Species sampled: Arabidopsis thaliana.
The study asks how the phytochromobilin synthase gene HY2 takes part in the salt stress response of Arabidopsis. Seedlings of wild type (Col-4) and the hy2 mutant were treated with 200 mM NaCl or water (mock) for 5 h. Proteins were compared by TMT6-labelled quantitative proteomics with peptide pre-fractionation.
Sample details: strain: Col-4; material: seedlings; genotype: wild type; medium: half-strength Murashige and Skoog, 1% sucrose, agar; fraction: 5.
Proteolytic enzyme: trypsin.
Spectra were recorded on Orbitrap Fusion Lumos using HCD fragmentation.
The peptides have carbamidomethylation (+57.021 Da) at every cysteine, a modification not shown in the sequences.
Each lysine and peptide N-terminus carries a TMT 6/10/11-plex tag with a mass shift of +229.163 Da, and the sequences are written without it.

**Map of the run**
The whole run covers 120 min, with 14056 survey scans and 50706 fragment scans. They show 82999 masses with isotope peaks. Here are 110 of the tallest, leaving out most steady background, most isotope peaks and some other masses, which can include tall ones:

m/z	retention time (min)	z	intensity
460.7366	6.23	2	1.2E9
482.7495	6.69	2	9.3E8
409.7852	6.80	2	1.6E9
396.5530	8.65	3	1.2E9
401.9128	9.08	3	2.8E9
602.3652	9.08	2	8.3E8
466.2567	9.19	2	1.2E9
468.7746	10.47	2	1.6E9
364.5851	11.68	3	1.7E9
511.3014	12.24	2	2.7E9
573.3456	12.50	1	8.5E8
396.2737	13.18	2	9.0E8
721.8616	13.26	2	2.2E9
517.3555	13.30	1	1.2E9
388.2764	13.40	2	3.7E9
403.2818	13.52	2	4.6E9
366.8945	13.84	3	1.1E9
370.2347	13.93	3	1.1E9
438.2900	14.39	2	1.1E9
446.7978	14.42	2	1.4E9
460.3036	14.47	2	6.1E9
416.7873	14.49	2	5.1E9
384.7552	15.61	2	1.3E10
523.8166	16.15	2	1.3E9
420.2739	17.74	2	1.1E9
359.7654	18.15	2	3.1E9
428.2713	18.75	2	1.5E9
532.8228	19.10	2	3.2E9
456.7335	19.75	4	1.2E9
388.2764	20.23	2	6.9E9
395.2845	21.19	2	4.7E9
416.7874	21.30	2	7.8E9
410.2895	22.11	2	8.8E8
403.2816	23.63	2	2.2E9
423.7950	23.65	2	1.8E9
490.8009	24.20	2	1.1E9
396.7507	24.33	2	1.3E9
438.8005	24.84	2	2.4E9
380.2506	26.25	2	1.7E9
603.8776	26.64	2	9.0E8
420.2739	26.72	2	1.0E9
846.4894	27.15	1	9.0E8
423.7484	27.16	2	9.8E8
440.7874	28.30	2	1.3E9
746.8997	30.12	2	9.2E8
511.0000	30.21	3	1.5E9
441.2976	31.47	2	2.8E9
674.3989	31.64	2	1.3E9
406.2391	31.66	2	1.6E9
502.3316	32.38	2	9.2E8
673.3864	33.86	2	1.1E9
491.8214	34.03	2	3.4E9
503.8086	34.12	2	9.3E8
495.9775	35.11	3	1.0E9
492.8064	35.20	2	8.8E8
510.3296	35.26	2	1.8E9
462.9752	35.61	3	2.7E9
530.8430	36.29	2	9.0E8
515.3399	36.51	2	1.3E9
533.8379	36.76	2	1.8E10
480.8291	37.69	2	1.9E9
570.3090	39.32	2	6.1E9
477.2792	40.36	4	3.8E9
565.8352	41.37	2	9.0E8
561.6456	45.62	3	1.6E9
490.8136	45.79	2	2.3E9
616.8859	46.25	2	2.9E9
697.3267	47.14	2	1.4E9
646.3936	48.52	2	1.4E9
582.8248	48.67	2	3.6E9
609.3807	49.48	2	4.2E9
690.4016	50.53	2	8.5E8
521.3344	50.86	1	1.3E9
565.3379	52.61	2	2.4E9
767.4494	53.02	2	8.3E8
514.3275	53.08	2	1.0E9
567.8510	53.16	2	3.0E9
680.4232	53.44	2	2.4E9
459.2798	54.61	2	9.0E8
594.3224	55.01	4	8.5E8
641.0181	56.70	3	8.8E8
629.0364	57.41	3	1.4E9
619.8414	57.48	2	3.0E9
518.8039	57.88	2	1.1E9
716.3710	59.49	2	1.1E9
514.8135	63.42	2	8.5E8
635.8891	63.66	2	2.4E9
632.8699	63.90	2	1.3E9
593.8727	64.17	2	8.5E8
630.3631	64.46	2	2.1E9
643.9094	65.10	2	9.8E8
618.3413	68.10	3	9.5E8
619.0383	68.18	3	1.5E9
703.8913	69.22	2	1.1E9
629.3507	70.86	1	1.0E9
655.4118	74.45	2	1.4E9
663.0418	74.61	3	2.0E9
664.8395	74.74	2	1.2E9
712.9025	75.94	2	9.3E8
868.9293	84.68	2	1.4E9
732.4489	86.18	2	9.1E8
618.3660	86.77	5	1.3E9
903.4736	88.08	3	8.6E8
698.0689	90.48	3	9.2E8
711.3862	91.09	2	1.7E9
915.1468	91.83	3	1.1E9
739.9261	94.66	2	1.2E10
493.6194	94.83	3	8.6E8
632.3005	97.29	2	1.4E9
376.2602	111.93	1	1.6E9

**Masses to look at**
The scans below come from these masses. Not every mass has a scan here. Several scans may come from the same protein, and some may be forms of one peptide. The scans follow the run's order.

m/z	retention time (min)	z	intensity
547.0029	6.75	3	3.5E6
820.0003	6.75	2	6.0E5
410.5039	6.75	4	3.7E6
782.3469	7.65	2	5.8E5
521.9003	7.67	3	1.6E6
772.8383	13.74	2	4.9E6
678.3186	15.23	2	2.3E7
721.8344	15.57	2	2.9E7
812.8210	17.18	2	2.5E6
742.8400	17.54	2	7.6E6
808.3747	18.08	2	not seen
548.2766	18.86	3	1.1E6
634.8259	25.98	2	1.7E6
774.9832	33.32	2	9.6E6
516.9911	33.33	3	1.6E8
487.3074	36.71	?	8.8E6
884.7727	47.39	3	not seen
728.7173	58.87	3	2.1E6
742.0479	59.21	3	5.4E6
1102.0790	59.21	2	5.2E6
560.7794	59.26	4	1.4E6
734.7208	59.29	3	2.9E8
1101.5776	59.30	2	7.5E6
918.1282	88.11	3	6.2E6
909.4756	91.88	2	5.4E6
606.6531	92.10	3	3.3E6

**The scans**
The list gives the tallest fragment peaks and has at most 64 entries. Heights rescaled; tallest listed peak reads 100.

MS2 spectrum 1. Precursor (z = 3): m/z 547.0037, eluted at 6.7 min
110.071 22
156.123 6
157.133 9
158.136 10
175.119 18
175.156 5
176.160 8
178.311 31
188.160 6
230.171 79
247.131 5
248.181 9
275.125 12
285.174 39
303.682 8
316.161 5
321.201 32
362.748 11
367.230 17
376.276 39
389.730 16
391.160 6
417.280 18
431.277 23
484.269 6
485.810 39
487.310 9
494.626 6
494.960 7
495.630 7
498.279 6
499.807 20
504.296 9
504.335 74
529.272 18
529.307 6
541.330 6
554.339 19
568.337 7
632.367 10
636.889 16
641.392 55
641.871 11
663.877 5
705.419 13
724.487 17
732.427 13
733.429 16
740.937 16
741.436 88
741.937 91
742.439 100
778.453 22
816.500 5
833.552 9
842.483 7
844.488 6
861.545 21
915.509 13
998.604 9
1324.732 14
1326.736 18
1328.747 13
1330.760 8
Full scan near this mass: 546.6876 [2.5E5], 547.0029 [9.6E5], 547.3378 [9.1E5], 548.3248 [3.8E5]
Assignment: HKHHHQK (confidence 99%)
Protein: Uncharacterized protein At5g39570 (At5g39570, Q9FKA5)
Fragment ions:
ion	m/z
y(1)	376.276
y(2)	504.335
y(3)	641.392
y(3)(2+)	321.201
y(4)	778.453
y(4)(2+)	389.730
y(5)	915.509
y(6)(2+)	636.889
b(1)	367.230
b(2)	724.487
b(2)(2+)	362.748
b(3)	861.545
b(3)(2+)	431.277
b(4)	998.604
b(4)(2+)	499.807
b(5)(2+)	568.337
b(6)(2+)	632.367
y(2)-NH3	487.310
a(3)	833.552
parent-NH3(3+)	541.330
immonium H	110.071
cleaved tag	230.171

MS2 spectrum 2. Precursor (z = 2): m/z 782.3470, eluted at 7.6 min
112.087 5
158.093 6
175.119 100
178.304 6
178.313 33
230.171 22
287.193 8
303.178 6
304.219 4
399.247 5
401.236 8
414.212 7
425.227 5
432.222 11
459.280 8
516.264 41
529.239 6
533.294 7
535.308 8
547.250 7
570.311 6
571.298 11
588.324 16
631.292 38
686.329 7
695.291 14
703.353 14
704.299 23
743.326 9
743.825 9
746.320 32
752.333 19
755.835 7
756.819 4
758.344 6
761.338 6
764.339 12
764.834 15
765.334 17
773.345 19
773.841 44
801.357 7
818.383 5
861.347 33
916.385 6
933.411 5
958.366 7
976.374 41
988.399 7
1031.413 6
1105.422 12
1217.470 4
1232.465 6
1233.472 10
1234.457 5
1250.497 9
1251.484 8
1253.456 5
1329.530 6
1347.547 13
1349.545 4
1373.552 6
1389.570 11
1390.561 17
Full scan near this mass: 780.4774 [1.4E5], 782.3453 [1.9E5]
Assignment: GNDDDDDEQRR (confidence 99%)
Protein: Uncharacterized protein At5g39570 (At5g39570, Q9FKA5)
Fragment ions:
ion	m/z
y(1)	175.119
y(3)	459.280
y(4)	588.324
y(5)	703.353
y(6)	818.383
y(7)	933.411
b(1)	287.193
b(2)	401.236
b(3)	516.264
b(4)	631.292
b(5)	746.320
b(6)	861.347
b(7)	976.374
b(8)	1105.422
b(9)	1233.472
b(10)	1389.570
b(10)(2+)	695.291
y(1)-NH3	158.093
y(4)-H2O	570.311
y(4)-NH3	571.298
y(5)-NH3	686.329
y(6)-NH3	801.357
y(7)-NH3	916.385
y(8)-NH3	1031.413
b(7)-H2O	958.366
parent-H2O(2+)	773.345
parent-NH3(2+)	773.841
internal EQR	414.212
internal DEQR	529.239
immonium R-NH3	112.087
cleaved tag	230.171

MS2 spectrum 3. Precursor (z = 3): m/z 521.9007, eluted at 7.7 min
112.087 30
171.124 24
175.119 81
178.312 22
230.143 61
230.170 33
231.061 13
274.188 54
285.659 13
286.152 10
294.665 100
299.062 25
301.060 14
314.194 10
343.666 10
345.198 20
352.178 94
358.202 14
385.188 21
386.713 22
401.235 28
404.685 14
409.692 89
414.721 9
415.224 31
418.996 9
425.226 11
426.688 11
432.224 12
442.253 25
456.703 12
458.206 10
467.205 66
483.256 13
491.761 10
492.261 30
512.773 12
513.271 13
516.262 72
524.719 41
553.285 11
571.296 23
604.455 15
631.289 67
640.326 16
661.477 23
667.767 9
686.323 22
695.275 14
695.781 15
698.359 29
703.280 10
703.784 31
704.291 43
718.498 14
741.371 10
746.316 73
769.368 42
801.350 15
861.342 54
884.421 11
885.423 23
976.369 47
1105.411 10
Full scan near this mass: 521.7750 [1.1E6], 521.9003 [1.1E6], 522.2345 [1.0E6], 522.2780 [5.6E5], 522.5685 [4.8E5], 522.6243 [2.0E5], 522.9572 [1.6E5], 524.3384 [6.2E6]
The same neutral mass as scan 2, at another charge and at about the same time. Recurring here: that scan's b(2), b(3), b(4), b(5), b(6), b(7), b(8) and y(1).
Assignment: GNDDDDDEQRR (confidence 99%)
Protein: Uncharacterized protein At5g39570 (At5g39570, Q9FKA5)
Fragment ions:
ion	m/z
y(1)	175.119
y(3)(2+)	230.143
y(4)(2+)	294.665
y(5)(2+)	352.178
y(6)(2+)	409.692
y(7)(2+)	467.205
y(8)(2+)	524.719
b(2)	401.235
b(3)	516.262
b(4)	631.289
b(5)	746.316
b(6)	861.342
b(7)	976.369
b(8)	1105.411
y(2)-NH3	314.194
y(3)-NH3	442.253
y(4)-NH3	571.296
y(4)-H2O(2+)	285.659
y(4)-NH3(2+)	286.152
y(5)-NH3	686.323
y(5)-NH3(2+)	343.666
y(6)-NH3	801.350
internal DD	231.061
immonium R-NH3	112.087
cleaved tag	230.170

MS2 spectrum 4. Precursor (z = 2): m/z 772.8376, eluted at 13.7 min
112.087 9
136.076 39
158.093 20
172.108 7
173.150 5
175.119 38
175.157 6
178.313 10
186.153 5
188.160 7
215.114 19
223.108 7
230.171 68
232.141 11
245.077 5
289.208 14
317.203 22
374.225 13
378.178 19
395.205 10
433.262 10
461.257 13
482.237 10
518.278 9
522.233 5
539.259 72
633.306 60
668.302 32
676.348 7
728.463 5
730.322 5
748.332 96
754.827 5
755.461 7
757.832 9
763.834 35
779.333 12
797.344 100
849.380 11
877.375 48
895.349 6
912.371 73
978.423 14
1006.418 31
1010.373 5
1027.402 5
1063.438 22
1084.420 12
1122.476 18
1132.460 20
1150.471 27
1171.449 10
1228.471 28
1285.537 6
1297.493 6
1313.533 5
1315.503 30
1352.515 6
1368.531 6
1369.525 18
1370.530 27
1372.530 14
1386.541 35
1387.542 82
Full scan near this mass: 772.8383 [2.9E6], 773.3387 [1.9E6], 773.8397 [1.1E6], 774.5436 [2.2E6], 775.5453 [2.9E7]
Assignment: SGSGDDEEGSYGR (confidence 99%)
Protein: Uncharacterized protein At5g39570 (At5g39570, Q9FKA5)
Fragment ions:
ion	m/z
y(1)	175.119
y(2)	232.141
y(3)	395.205
y(4)	482.237
y(5)	539.259
y(6)	668.302
y(7)	797.344
y(8)	912.371
y(9)	1027.402
y(10)	1084.420
y(11)	1171.449
y(12)	1228.471
b(1)	317.203
b(2)	374.225
b(3)	461.257
b(4)	518.278
b(5)	633.306
b(6)	748.332
b(7)	877.375
b(8)	1006.418
b(9)	1063.438
b(10)	1150.471
b(11)	1313.533
y(1)-NH3	158.093
y(2)-NH3	215.114
y(3)-NH3	378.178
y(5)-NH3	522.233
y(7)-H2O	779.333
y(8)-NH3	895.349
y(9)-NH3	1010.373
b(6)-H2O	730.322
b(10)-H2O	1132.460
a(1)	289.208
a(3)	433.262
a(7)	849.380
a(8)	978.423
a(10)	1122.476
a(11)	1285.537
parent-H2O(2+)	763.834
internal DE	245.077
immonium R-NH3	112.087
immonium Y	136.076
cleaved tag	230.171

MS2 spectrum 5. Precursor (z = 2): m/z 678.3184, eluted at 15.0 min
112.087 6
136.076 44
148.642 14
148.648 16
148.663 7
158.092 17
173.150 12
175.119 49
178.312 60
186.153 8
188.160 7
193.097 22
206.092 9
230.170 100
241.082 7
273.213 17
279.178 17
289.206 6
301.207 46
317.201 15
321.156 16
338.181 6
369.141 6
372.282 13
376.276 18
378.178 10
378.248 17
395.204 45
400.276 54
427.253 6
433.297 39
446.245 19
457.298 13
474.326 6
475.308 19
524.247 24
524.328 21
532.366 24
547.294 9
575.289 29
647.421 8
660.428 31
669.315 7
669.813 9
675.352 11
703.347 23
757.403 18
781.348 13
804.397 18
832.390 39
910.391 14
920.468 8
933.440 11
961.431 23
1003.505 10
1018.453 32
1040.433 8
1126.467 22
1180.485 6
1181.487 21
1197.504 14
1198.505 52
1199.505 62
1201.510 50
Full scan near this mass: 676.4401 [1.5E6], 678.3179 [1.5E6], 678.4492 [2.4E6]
Assignment: SEEQEEGYR (confidence 99%)
Protein: Uncharacterized protein At5g39570 (At5g39570, Q9FKA5)
Fragment ions:
ion	m/z
y(1)	175.119
y(2)	338.181
y(3)	395.204
y(4)	524.247
y(6)	781.348
y(7)	910.391
b(1)	317.201
b(2)	446.245
b(3)	575.289
b(4)	703.347
b(5)	832.390
b(6)	961.431
b(7)	1018.453
y(1)-NH3	158.092
y(2)-NH3	321.156
y(3)-NH3	378.178
a(1)	289.206
a(3)	547.294
a(4)	675.352
a(5)	804.397
a(6)	933.440
parent-H2O(2+)	669.315
immonium R-NH3	112.087
immonium Y	136.076
cleaved tag	230.170
parent-H2O(2+) M+1	669.813

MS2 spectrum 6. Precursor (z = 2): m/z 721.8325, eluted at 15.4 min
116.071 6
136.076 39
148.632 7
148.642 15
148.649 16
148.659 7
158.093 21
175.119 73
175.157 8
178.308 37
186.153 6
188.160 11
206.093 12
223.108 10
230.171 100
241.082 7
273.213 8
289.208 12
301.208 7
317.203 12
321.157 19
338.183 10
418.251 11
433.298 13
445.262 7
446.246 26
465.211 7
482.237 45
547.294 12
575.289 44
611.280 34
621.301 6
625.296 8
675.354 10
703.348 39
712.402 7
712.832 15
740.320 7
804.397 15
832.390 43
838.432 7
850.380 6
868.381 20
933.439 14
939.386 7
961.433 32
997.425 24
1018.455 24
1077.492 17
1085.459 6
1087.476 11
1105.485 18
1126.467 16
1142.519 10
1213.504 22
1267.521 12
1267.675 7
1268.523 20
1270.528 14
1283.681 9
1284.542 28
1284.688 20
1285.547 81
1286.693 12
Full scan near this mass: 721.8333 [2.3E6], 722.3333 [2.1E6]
Assignment: SEEQEEGSYR (confidence 99%)
Protein: Uncharacterized protein At5g39570 (At5g39570, Q9FKA5)
Fragment ions:
ion	m/z
y(1)	175.119
y(2)	338.183
y(4)	482.237
y(5)	611.280
y(6)	740.320
y(7)	868.381
y(8)	997.425
y(9)	1126.467
b(1)	317.203
b(2)	446.246
b(3)	575.289
b(4)	703.348
b(5)	832.390
b(6)	961.433
b(7)	1018.455
b(8)	1105.485
y(1)-NH3	158.093
y(2)-NH3	321.157
y(4)-NH3	465.211
b(8)-H2O	1087.476
a(1)	289.208
a(2)	418.251
a(3)	547.294
a(4)	675.354
a(5)	804.397
a(6)	933.439
a(8)	1077.492
parent-H2O(2+)	712.832
immonium Y	136.076
cleaved tag	230.171
Likely also present: AGSCSSCAGK [z=2] - y(2) 433.298, b(3) 445.262, y(6) 838.432, b(7) 939.386, y(9) 1142.519

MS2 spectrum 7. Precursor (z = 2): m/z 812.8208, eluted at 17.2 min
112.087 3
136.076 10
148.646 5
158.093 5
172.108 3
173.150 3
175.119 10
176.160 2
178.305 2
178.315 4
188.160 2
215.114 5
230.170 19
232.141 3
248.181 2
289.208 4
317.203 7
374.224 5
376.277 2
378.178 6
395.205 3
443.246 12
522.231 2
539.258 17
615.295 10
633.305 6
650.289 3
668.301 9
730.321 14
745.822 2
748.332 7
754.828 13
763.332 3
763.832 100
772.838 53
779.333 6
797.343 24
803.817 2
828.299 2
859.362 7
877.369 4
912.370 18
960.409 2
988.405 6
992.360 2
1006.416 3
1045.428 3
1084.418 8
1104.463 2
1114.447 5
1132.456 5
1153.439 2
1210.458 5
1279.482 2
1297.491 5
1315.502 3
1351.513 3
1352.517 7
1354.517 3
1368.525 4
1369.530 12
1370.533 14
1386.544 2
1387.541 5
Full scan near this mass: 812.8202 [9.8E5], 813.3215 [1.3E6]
Against scan 4, this peptide measures about 79.97 Da heavier. Recurring here: scan 4's y(1), y(2), y(3), y(5), y(6), y(7), y(8) and y(10). Shifted by that mass: that scan's b(6) to 828.299.
Assignment: SGS(+79.97)GDDEEGSYGR (confidence 99%)
Protein: Uncharacterized protein At5g39570 (At5g39570, Q9FKA5)
Fragment ions:
ion	m/z
y(1)	175.119
y(2)	232.141
y(3)	395.205
y(5)	539.258
y(6)	668.301
y(7)	797.343
y(8)	912.370
y(10)	1084.418
b(1)	317.203
b(2)	374.224
b(6)	828.299
y(1)-NH3	158.093
y(2)-NH3	215.114
y(3)-NH3	378.178
y(5)-NH3	522.231
y(6)-H2O	650.289
y(7)-H2O	779.333
y(11)-H3PO4	1153.439
y(12)-H3PO4	1210.458
b(3)-H3PO4	443.246
b(5)-H3PO4	615.295
b(6)-H3PO4	730.321
b(7)-H3PO4	859.362
b(8)-H3PO4	988.405
b(9)-H3PO4	1045.428
b(10)-H3PO4	1132.456
a(1)	289.208
parent-H3PO4(2+)	763.832
parent-H2O(2+)	803.817
immonium R-NH3	112.087
immonium Y	136.076
cleaved tag	230.170

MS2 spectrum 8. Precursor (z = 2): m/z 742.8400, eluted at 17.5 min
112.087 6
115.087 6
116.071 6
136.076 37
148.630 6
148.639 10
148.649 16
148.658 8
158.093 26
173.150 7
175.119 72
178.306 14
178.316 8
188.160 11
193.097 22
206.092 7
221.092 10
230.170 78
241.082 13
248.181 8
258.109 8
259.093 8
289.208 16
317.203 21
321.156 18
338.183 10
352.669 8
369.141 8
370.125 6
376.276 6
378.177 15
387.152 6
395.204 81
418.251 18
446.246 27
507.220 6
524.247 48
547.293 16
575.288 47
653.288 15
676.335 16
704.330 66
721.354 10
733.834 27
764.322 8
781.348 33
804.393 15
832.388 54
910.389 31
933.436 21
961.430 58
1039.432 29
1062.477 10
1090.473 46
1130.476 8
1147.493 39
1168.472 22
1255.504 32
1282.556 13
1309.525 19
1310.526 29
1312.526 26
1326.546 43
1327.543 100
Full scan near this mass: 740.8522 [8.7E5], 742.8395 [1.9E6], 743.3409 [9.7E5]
Assignment: SEEEQEEGYR (confidence 99%)
Protein: Uncharacterized protein At5g39570 (At5g39570, Q9FKA5)
Fragment ions:
ion	m/z
y(1)	175.119
y(2)	338.183
y(3)	395.204
y(4)	524.247
y(5)	653.288
y(6)	781.348
y(7)	910.389
y(8)	1039.432
y(9)	1168.472
b(1)	317.203
b(2)	446.246
b(3)	575.288
b(4)	704.330
b(5)	832.388
b(6)	961.430
b(7)	1090.473
b(8)	1147.493
y(1)-NH3	158.093
y(2)-NH3	321.156
y(3)-NH3	378.177
y(4)-NH3	507.220
y(6)-NH3	764.322
b(8)-NH3	1130.476
a(1)	289.208
a(2)	418.251
a(3)	547.293
a(4)	676.335
a(5)	804.393
a(6)	933.436
a(7)	1062.477
parent-H2O(2+)	733.834
internal GY-CO	193.097
internal GY	221.092
internal EE-H2O	241.082
internal EQ	258.109
internal EE	259.093
internal EEQ-H2O	369.141
internal EEQ	387.152
immonium R-NH3	112.087
immonium Y	136.076
cleaved tag	230.170

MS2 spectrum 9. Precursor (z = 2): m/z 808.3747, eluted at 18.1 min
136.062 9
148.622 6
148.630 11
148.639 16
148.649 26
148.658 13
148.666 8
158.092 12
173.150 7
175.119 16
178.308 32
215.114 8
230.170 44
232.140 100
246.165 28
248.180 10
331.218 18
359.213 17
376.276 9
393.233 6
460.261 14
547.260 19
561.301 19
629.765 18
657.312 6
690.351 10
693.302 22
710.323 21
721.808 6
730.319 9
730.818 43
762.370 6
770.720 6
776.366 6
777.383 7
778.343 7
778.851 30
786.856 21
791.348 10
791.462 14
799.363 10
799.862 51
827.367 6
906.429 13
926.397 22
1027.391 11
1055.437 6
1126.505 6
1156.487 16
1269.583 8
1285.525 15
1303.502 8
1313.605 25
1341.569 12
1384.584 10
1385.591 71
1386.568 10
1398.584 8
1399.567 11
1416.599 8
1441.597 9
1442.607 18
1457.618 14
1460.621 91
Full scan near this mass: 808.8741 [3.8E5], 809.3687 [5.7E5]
Assignment: TETESEYGSGGGGR (confidence 99%)
Protein: Uncharacterized protein At5g39570 (At5g39570, Q9FKA5)
Fragment ions:
ion	m/z
y(1)	175.119
y(2)	232.140
y(7)	547.260
y(8)	710.323
y(10)	926.397
y(11)	1055.437
y(12)	1156.487
y(13)	1285.525
b(1)	331.218
b(2)	460.261
b(4)	690.351
b(5)	777.383
b(6)	906.429
b(8)	1126.505
y(1)-NH3	158.092
y(2)-NH3	215.114
y(8)-NH3	693.302
parent-H2O(2+)	799.363
parent-NH3(2+)	799.862
cleaved tag	230.170

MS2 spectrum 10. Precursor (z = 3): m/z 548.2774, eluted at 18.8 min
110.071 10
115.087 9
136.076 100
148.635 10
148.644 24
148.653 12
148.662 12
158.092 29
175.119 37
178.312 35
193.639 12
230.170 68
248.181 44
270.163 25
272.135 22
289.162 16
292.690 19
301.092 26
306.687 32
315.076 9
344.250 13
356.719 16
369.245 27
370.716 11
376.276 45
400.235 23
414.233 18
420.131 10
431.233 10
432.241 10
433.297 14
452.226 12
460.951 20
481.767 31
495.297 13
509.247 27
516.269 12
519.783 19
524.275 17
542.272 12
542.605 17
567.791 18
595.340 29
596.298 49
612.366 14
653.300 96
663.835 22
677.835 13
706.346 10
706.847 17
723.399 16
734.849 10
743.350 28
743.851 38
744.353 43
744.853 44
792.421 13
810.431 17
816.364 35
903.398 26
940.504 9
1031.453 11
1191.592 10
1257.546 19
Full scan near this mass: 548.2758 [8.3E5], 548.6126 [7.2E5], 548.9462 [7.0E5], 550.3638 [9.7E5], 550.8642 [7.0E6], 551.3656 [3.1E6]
Assignment: RPEQSYGSGYGGR (confidence 99%)
Protein: Uncharacterized protein At5g39570 (At5g39570, Q9FKA5)
Fragment ions:
ion	m/z
y(1)	175.119
y(3)	289.162
y(4)	452.226
y(5)	509.247
y(7)	653.300
y(8)	816.364
y(9)	903.398
y(10)	1031.453
y(12)	1257.546
b(1)(2+)	193.639
b(3)	612.366
b(3)(2+)	306.687
b(4)(2+)	370.716
b(5)(2+)	414.233
b(7)(2+)	524.275
b(8)(2+)	567.791
b(9)	1191.592
b(9)(2+)	596.298
b(10)(2+)	677.835
b(11)(2+)	706.346
b(12)(2+)	734.849
y(1)-NH3	158.092
y(3)-NH3	272.135
b(3)-NH3	595.340
b(4)-NH3	723.399
b(5)-NH3	810.431
parent-H2O(3+)	542.272
parent-NH3(3+)	542.605
immonium Y	136.076
cleaved tag	230.170
b(11)(2+) M+1	706.847

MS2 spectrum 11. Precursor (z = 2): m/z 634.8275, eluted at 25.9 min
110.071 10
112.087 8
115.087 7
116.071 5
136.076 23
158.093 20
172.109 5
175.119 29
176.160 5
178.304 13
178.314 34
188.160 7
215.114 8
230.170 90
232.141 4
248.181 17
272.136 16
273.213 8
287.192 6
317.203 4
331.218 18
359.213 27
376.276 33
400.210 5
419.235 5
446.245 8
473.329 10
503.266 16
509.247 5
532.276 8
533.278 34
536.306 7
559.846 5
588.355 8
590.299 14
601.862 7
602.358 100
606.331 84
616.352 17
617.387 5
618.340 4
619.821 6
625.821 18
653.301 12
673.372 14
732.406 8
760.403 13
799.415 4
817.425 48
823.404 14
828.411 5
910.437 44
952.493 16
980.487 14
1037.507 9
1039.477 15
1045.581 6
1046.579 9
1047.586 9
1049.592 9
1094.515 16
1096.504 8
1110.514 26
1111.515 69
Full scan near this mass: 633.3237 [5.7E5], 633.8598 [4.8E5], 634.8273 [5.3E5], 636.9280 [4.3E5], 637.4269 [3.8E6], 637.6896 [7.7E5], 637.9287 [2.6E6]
Assignment: ESGLGSGYGGR (confidence 99%)
Protein: Uncharacterized protein At5g39570 (At5g39570, Q9FKA5)
Fragment ions:
ion	m/z
y(1)	175.119
y(2)	232.141
y(5)	509.247
y(7)	653.301
y(9)	823.404
y(10)	910.437
b(1)	359.213
b(2)	446.245
b(3)	503.266
b(4)	616.352
b(5)	673.372
b(6)	760.403
b(7)	817.425
b(8)	980.487
b(9)	1037.507
y(1)-NH3	158.093
y(2)-NH3	215.114
y(3)-NH3	272.136
b(7)-H2O	799.415
a(1)	331.218
a(4)	588.355
a(6)	732.406
a(8)	952.493
parent-H2O(2+)	625.821
immonium R-NH3	112.087
immonium Y	136.076
cleaved tag	230.170

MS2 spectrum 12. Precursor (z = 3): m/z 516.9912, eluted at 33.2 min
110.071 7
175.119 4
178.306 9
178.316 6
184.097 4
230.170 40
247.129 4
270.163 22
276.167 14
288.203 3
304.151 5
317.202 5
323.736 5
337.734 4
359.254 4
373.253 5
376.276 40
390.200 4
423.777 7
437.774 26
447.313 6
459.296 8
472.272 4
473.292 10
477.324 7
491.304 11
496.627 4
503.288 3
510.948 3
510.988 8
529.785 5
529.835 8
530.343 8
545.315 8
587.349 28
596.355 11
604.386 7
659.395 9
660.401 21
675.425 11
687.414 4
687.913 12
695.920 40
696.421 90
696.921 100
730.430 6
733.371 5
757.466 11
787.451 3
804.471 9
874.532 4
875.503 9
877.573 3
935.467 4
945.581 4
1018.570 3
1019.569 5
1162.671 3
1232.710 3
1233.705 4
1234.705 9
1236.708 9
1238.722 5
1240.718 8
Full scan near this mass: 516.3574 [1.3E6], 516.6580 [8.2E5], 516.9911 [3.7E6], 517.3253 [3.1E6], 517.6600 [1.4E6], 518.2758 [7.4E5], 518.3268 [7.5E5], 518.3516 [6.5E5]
Assignment: SKAEALDK (confidence 99%)
Protein: Heat shock 70 kDa protein 14 (HSP70-14, Q9S7C0) (or a close relative)
Fragment ions:
ion	m/z
y(1)	376.276
y(2)	491.304
y(3)	604.386
y(4)	675.425
y(5)	804.471
y(6)	875.503
b(1)	317.202
b(2)(2+)	337.734
b(3)(2+)	373.253
b(4)(2+)	437.774
b(5)	945.581
b(5)(2+)	473.292
b(6)(2+)	529.835
b(7)(2+)	587.349
parent-H2O(3+)	510.988
cleaved tag	230.170

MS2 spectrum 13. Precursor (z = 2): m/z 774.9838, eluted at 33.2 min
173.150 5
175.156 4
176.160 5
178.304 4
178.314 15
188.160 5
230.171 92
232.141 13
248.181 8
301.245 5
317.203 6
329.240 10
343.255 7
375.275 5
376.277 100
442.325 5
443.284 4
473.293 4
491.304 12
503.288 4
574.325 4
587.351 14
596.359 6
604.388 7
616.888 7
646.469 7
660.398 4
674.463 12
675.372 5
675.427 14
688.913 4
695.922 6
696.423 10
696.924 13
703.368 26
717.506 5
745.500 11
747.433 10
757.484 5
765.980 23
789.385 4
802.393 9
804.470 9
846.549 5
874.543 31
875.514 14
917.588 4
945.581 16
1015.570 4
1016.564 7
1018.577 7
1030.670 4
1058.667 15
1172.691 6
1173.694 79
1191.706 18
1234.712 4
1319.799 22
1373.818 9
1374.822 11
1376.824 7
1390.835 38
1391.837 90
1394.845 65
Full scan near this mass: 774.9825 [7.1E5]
Same neutral mass as scan 12, in a different charge state and at about the same time. Shared peaks include scan 12's b(5)(2+), b(7)(2+), y(1), y(2), y(3), y(4), y(5) and y(6).
Assignment: SKAEALDK (confidence 99%)
Protein: Heat shock 70 kDa protein 14 (HSP70-14, Q9S7C0) (or a close relative)
Fragment ions:
ion	m/z
y(1)	376.277
y(2)	491.304
y(3)	604.388
y(4)	675.427
y(5)	804.470
y(6)	875.514
y(7)(2+)	616.888
b(1)	317.203
b(2)	674.463
b(3)	745.500
b(4)	874.543
b(5)	945.581
b(5)(2+)	473.293
b(6)	1058.667
b(7)	1173.694
b(7)(2+)	587.351
a(2)	646.469
a(3)	717.506
a(4)	846.549
a(5)	917.588
a(6)	1030.670
parent-H2O(2+)	765.980
cleaved tag	230.171

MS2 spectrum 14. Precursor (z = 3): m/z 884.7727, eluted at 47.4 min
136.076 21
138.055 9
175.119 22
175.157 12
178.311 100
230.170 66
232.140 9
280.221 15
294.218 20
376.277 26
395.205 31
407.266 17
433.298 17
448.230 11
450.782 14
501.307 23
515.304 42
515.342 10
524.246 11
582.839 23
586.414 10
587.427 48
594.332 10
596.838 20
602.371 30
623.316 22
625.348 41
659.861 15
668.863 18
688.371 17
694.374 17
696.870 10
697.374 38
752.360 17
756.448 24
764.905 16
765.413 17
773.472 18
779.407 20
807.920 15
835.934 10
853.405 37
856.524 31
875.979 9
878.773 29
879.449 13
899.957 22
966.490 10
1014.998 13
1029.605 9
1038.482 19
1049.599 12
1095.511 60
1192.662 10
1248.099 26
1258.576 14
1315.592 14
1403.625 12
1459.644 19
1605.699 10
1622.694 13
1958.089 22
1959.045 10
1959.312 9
Assignment: KPESEYGSGYGGQTEVEYGR as its M+1 isotope (confidence 99%)
Protein: Uncharacterized protein At5g39570 (At5g39570, Q9FKA5)
Fragment ions:
ion	m/z
y(1)	175.119
y(2)	232.140
y(3)	395.205
y(4)	524.246
y(5)	623.316
y(6)	752.360
y(7)	853.405
y(9)	1038.482
y(10)	1095.511
y(11)	1258.576
y(12)	1315.592
y(14)	1459.644
y(15)	1622.694
b(1)	587.427
b(1)(2+)	294.218
b(3)(2+)	407.266
b(4)(2+)	450.782
b(5)	1029.605
b(5)(2+)	515.304
b(6)	1192.662
b(6)(2+)	596.838
b(7)(2+)	625.348
b(8)(2+)	668.863
b(9)(2+)	697.374
b(12)(2+)	835.934
b(13)(2+)	899.957
b(15)(2+)	1014.998
y(15)-NH3	1605.699
b(8)-H2O(2+)	659.861
b(9)-H2O(2+)	688.371
parent-NH3(3+)	878.773
immonium Y	136.076
cleaved tag	230.170

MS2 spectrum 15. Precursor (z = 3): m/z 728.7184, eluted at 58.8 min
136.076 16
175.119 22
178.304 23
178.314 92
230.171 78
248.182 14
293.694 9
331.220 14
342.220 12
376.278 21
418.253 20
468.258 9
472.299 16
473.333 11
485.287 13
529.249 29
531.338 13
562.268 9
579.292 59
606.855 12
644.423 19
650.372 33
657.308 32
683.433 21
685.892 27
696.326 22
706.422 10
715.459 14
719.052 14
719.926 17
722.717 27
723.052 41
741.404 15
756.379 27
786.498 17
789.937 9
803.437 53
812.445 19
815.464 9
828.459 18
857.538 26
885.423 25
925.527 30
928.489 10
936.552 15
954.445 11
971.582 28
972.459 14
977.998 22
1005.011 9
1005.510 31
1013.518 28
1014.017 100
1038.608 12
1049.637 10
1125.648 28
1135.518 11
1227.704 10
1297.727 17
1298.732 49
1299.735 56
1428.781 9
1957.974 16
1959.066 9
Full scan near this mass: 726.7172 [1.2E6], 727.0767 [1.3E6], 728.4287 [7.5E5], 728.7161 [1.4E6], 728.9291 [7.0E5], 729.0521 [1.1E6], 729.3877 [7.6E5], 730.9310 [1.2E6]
Assignment: SD(-18.01)DQVESYIKPSYGR (confidence 35%); else SDD(-18.01)QVESYIKPSYGR (confidence 35%); else S(-18.01)DDQVESYIKPSYGR (confidence 20%)
Protein: Uncharacterized protein At5g39570 (At5g39570, Q9FKA5)
Fragment ions for the leading candidate:
ion	m/z
y(1)	175.119
y(5)	579.292
y(6)	936.552
y(7)	1049.637
y(8)(2+)	606.855
y(9)	1299.735
y(9)(2+)	650.372
y(10)	1428.781
y(12)(2+)	828.459
b(3)	529.249
b(4)	657.308
b(5)	756.379
b(6)	885.423
b(7)	972.459
b(8)	1135.518
b(10)(2+)	803.437
y(5)-NH3	562.268
b(7)-H2O	954.445
parent-H2O(3+)	722.717
parent-NH3(3+)	723.052
immonium Y	136.076
cleaved tag	230.171

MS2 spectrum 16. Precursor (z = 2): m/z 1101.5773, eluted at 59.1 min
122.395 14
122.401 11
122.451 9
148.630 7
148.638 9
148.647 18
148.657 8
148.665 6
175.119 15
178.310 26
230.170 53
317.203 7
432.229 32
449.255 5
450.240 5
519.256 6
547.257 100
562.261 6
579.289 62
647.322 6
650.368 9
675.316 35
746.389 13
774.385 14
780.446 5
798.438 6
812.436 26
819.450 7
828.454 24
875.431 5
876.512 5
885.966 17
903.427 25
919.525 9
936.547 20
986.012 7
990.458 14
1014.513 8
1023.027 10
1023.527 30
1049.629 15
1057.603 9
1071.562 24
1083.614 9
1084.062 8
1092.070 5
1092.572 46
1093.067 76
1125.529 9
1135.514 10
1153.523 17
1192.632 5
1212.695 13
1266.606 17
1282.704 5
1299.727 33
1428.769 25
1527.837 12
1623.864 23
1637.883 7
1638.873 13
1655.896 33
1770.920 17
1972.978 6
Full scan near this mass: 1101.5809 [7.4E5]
Assignment: SDDQVESYIKPSYGR (confidence 99%)
Protein: Uncharacterized protein At5g39570 (At5g39570, Q9FKA5)
Fragment ions:
ion	m/z
y(1)	175.119
y(5)	579.289
y(6)	936.547
y(7)	1049.629
y(8)	1212.695
y(9)	1299.727
y(9)(2+)	650.368
y(10)	1428.769
y(11)	1527.837
y(12)	1655.896
y(12)(2+)	828.454
y(13)	1770.920
y(13)(2+)	885.966
b(1)	317.203
b(2)	432.229
b(3)	547.257
b(4)	675.316
b(5)	774.385
b(6)	903.427
b(7)	990.458
b(8)	1153.523
b(9)	1266.606
b(10)	1623.864
b(10)(2+)	812.436
b(13)(2+)	986.012
b(14)(2+)	1014.513
y(5)-NH3	562.261
y(6)-NH3	919.525
y(9)-NH3	1282.704
y(12)-H2O	1637.883
y(12)-NH3	1638.873
y(12)-H2O(2+)	819.450
b(8)-H2O	1135.514
a(4)	647.322
a(5)	746.389
a(6)	875.431
a(8)	1125.529
parent-H2O(2+)	1092.572
parent-NH3(2+)	1093.067
cleaved tag	230.170

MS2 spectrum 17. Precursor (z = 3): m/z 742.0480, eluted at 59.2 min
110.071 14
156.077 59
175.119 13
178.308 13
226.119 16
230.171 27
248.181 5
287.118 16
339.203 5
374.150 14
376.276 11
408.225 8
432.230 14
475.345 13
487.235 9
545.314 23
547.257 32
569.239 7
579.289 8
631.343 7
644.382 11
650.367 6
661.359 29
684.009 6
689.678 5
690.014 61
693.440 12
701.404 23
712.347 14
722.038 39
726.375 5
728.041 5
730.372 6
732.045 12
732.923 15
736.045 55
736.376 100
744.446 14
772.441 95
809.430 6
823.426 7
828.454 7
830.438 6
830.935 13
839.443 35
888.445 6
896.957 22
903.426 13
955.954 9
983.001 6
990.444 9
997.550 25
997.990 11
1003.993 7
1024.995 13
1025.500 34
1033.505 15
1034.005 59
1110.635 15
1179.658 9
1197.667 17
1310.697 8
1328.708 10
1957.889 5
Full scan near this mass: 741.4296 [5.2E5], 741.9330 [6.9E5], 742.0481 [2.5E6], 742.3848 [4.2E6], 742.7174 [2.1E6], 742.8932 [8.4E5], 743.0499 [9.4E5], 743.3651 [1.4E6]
Assignment: unidentified

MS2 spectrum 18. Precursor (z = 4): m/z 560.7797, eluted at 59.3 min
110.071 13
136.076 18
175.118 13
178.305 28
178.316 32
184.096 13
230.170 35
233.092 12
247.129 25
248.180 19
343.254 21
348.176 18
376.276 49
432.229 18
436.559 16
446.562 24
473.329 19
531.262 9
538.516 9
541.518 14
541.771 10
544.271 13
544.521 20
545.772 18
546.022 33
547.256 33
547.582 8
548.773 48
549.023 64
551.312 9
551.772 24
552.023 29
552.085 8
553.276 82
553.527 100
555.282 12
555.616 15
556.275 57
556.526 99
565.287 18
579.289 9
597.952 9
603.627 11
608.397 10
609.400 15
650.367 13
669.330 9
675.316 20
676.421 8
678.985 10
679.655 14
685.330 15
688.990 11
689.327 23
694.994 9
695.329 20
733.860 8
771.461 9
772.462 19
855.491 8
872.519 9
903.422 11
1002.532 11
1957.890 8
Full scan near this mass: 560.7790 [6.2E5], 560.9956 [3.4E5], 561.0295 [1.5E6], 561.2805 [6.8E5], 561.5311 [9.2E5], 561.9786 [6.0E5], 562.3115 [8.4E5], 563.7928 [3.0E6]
Assignment: not identified

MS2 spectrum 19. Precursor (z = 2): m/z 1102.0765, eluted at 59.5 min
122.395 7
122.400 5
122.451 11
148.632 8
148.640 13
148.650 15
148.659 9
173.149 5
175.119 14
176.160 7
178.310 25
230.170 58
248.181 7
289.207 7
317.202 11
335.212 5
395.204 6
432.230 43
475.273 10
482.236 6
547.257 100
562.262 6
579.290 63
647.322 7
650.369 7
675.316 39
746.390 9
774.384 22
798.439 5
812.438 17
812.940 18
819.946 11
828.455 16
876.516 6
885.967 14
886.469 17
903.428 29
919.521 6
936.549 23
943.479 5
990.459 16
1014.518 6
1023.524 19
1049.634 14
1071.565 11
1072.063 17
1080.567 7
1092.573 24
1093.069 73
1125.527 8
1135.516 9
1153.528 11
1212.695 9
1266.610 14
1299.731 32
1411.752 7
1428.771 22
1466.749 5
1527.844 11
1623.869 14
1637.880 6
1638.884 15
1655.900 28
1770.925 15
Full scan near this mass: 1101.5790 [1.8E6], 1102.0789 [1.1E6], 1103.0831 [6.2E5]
Assignment: SDDQVESYIKPSYGR as its M+1 isotope (confidence 99%)
Protein: Uncharacterized protein At5g39570 (At5g39570, Q9FKA5)
Fragment ions:
ion	m/z
y(1)	175.119
y(3)	395.204
y(4)	482.236
y(5)	579.290
y(6)	936.549
y(7)	1049.634
y(8)	1212.695
y(9)	1299.731
y(9)(2+)	650.369
y(10)	1428.771
y(11)	1527.844
y(12)	1655.900
y(12)(2+)	828.455
y(13)	1770.925
y(13)(2+)	885.967
y(14)(2+)	943.479
b(1)	317.202
b(2)	432.230
b(3)	547.257
b(4)	675.316
b(5)	774.384
b(6)	903.428
b(7)	990.459
b(8)	1153.528
b(9)	1266.610
b(10)	1623.869
b(10)(2+)	812.438
b(14)(2+)	1014.518
y(5)-NH3	562.262
y(6)-NH3	919.521
y(10)-NH3	1411.752
y(12)-H2O	1637.880
y(12)-NH3	1638.884
y(12)-NH3(2+)	819.946
b(8)-H2O	1135.516
a(1)	289.207
a(4)	647.322
a(5)	746.390
a(8)	1125.527
parent-H2O(2+)	1092.573
parent-NH3(2+)	1093.069
cleaved tag	230.170
b(10)(2+) M+1	812.940
y(13)(2+) M+1	886.469

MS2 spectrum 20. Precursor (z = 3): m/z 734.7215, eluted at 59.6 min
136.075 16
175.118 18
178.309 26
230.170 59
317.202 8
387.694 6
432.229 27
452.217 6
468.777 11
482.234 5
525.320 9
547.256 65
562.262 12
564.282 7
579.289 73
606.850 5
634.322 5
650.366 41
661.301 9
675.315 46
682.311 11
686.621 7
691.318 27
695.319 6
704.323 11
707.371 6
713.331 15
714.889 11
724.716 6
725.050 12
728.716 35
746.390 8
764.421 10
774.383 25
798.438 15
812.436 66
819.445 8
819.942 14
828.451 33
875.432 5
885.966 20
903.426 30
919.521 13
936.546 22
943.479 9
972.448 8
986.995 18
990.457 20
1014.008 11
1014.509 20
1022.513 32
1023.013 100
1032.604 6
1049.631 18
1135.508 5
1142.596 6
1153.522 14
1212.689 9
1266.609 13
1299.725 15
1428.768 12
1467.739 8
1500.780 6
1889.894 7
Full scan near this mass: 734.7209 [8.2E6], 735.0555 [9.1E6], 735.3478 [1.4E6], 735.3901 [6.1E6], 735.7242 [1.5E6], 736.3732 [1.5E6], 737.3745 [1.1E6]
The same neutral mass as scan 16, in a different charge state and at about the same time. Shared peaks include that scan's y(6), y(7), y(8), y(9), y(9)(2+), y(10), y(12)(2+) and y(13)(2+).
Assignment: SDDQVESYIKPSYGR (confidence 99%)
Protein: Uncharacterized protein At5g39570 (At5g39570, Q9FKA5)
Fragment ions:
ion	m/z
y(1)	175.118
y(4)	482.234
y(5)	579.289
y(6)	936.546
y(6)(2+)	468.777
y(7)	1049.631
y(7)(2+)	525.320
y(8)	1212.689
y(8)(2+)	606.850
y(9)	1299.725
y(9)(2+)	650.366
y(10)	1428.768
y(10)(2+)	714.889
y(11)(2+)	764.421
y(12)(2+)	828.451
y(13)(2+)	885.966
y(14)(2+)	943.479
b(1)	317.202
b(2)	432.229
b(3)	547.256
b(4)	675.315
b(5)	774.383
b(6)	903.426
b(7)	990.457
b(8)	1153.522
b(9)	1266.609
b(10)(2+)	812.436
y(5)-NH3	562.262
y(6)-NH3	919.521
y(7)-NH3	1032.604
y(12)-H2O(2+)	819.445
y(12)-NH3(2+)	819.942
b(7)-H2O	972.448
b(8)-H2O	1135.508
a(5)	746.390
a(6)	875.432
parent-H2O(3+)	728.716
immonium Y	136.075
cleaved tag	230.170

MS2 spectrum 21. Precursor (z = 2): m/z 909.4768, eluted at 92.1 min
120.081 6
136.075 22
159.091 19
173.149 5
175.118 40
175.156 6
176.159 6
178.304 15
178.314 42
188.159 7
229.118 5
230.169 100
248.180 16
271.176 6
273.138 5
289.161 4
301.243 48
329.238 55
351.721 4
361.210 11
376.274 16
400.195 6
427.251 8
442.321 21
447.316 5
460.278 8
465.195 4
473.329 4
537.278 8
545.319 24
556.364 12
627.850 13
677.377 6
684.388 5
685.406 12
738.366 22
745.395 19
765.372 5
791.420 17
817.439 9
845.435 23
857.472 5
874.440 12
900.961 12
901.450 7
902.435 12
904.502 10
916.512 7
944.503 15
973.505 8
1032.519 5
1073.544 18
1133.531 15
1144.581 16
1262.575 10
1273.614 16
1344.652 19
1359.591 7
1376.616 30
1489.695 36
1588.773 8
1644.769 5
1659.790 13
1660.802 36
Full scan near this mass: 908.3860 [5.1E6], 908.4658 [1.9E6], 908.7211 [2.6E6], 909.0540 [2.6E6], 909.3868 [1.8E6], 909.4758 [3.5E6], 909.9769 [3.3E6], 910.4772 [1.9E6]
Assignment: VLNECVEAEAWLR (confidence 99%)
Protein: Heat shock 70 kDa protein 14 (HSP70-14, Q9S7C0) (or a close relative)
Fragment ions:
ion	m/z
y(1)	175.118
y(4)	545.319
y(6)	745.395
y(7)	874.440
y(8)	973.505
y(9)	1133.531
y(10)	1262.575
y(11)	1376.616
y(12)	1489.695
b(1)	329.238
b(2)	442.321
b(3)	556.364
b(4)	685.406
b(5)	845.435
b(6)	944.503
b(7)	1073.544
b(8)	1144.581
b(9)	1273.614
b(10)	1344.652
y(2)-NH3	271.176
y(11)-NH3	1359.591
a(1)	301.243
a(5)	817.439
a(6)	916.512
parent-NH3(2+)	900.961
internal VE	229.118
immonium W	159.091
cleaved tag	230.169

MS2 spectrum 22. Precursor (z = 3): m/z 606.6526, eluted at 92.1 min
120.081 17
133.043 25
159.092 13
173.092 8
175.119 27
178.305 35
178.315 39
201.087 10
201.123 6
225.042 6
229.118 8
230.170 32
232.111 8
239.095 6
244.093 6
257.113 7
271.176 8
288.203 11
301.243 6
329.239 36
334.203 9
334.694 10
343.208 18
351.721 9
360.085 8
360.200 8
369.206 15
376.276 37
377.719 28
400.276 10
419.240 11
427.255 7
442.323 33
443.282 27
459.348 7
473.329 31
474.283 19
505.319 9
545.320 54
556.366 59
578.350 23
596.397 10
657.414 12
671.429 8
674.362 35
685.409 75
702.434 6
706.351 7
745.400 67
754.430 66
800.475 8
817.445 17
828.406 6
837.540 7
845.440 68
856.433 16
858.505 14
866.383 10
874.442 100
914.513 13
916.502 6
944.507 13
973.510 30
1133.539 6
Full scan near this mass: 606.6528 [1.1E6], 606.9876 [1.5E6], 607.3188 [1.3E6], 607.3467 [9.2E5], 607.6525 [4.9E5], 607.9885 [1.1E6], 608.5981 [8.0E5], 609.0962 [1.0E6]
Same neutral mass as scan 21, at another charge and at about the same time. Shared peaks include scan 21's b(5), b(6), y(1), y(4), y(6), y(7), y(8) and y(9).
Assignment: VLNECVEAEAWLR (confidence 99%)
Protein: Heat shock 70 kDa protein 14 (HSP70-14, Q9S7C0) (or a close relative)
Fragment ions:
ion	m/z
y(1)	175.119
y(2)	288.203
y(3)	474.283
y(4)	545.320
y(5)	674.362
y(6)	745.400
y(7)	874.442
y(8)	973.510
y(9)	1133.539
b(1)	329.239
b(2)	442.323
b(3)	556.366
b(4)	685.409
b(5)	845.440
b(6)	944.507
y(2)-NH3	271.176
y(7)-H2O	856.433
b(5)-NH3	828.406
a(1)	301.243
a(4)	657.414
a(5)	817.445
internal EA-CO	173.092
internal EA	201.087
internal VE-CO	201.123
internal VE	229.118
internal NE	244.093
immonium C(cam)	133.043
immonium W	159.092
cleaved tag	230.170

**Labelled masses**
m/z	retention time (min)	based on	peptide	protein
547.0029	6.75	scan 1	HKHHHQK	At5g39570
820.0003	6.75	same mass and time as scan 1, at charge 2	HKHHHQK	At5g39570
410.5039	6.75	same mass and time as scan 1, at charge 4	HKHHHQK	At5g39570
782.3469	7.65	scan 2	GNDDDDDEQRR	At5g39570
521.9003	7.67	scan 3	GNDDDDDEQRR	At5g39570
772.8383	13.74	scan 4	SGSGDDEEGSYGR	At5g39570
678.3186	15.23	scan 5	SEEQEEGYR	At5g39570
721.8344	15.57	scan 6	SEEQEEGSYR	At5g39570
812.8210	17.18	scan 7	SGS(+79.97)GDDEEGSYGR	At5g39570
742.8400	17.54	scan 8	SEEEQEEGYR	At5g39570
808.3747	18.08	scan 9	TETESEYGSGGGGR	At5g39570
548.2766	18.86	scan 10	RPEQSYGSGYGGR	At5g39570
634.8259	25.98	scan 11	ESGLGSGYGGR	At5g39570
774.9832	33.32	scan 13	SKAEALDK	HSP70-14 (or a close relative)
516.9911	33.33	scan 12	SKAEALDK	HSP70-14 (or a close relative)
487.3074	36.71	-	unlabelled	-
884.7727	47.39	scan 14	KPESEYGSGYGGQTEVEYGR as its M+1 isotope	At5g39570
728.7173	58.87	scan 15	SD(-18.01)DQVESYIKPSYGR (site uncertain)	At5g39570
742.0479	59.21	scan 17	unlabelled	-
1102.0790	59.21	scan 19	SDDQVESYIKPSYGR as its M+1 isotope	At5g39570
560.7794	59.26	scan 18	unlabelled	-
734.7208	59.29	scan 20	SDDQVESYIKPSYGR	At5g39570
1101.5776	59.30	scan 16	SDDQVESYIKPSYGR	At5g39570
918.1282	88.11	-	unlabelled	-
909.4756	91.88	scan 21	VLNECVEAEAWLR	HSP70-14 (or a close relative)
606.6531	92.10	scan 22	VLNECVEAEAWLR	HSP70-14 (or a close relative)

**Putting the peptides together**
- Scans 1, 2, 3, 4, 5, 6, 7, 8, 9, 10, 11, 14, 15, 16, 19 and 20: 11 peptides of Uncharacterized protein At5g39570 (At5g39570, Q9FKA5). These scans cover residues 119-165, 175-185, 199-207, 244-253, 260-269, 276-290, 324-334, 337-349 and 368-374 of its 381 residues.
- Scans 12, 13, 21 and 22: 2 peptides of Heat shock 70 kDa protein 14 (HSP70-14, Q9S7C0). These scans cover residues 736-748 and 772-779 of its 831 residues. Each could also come from a close relative.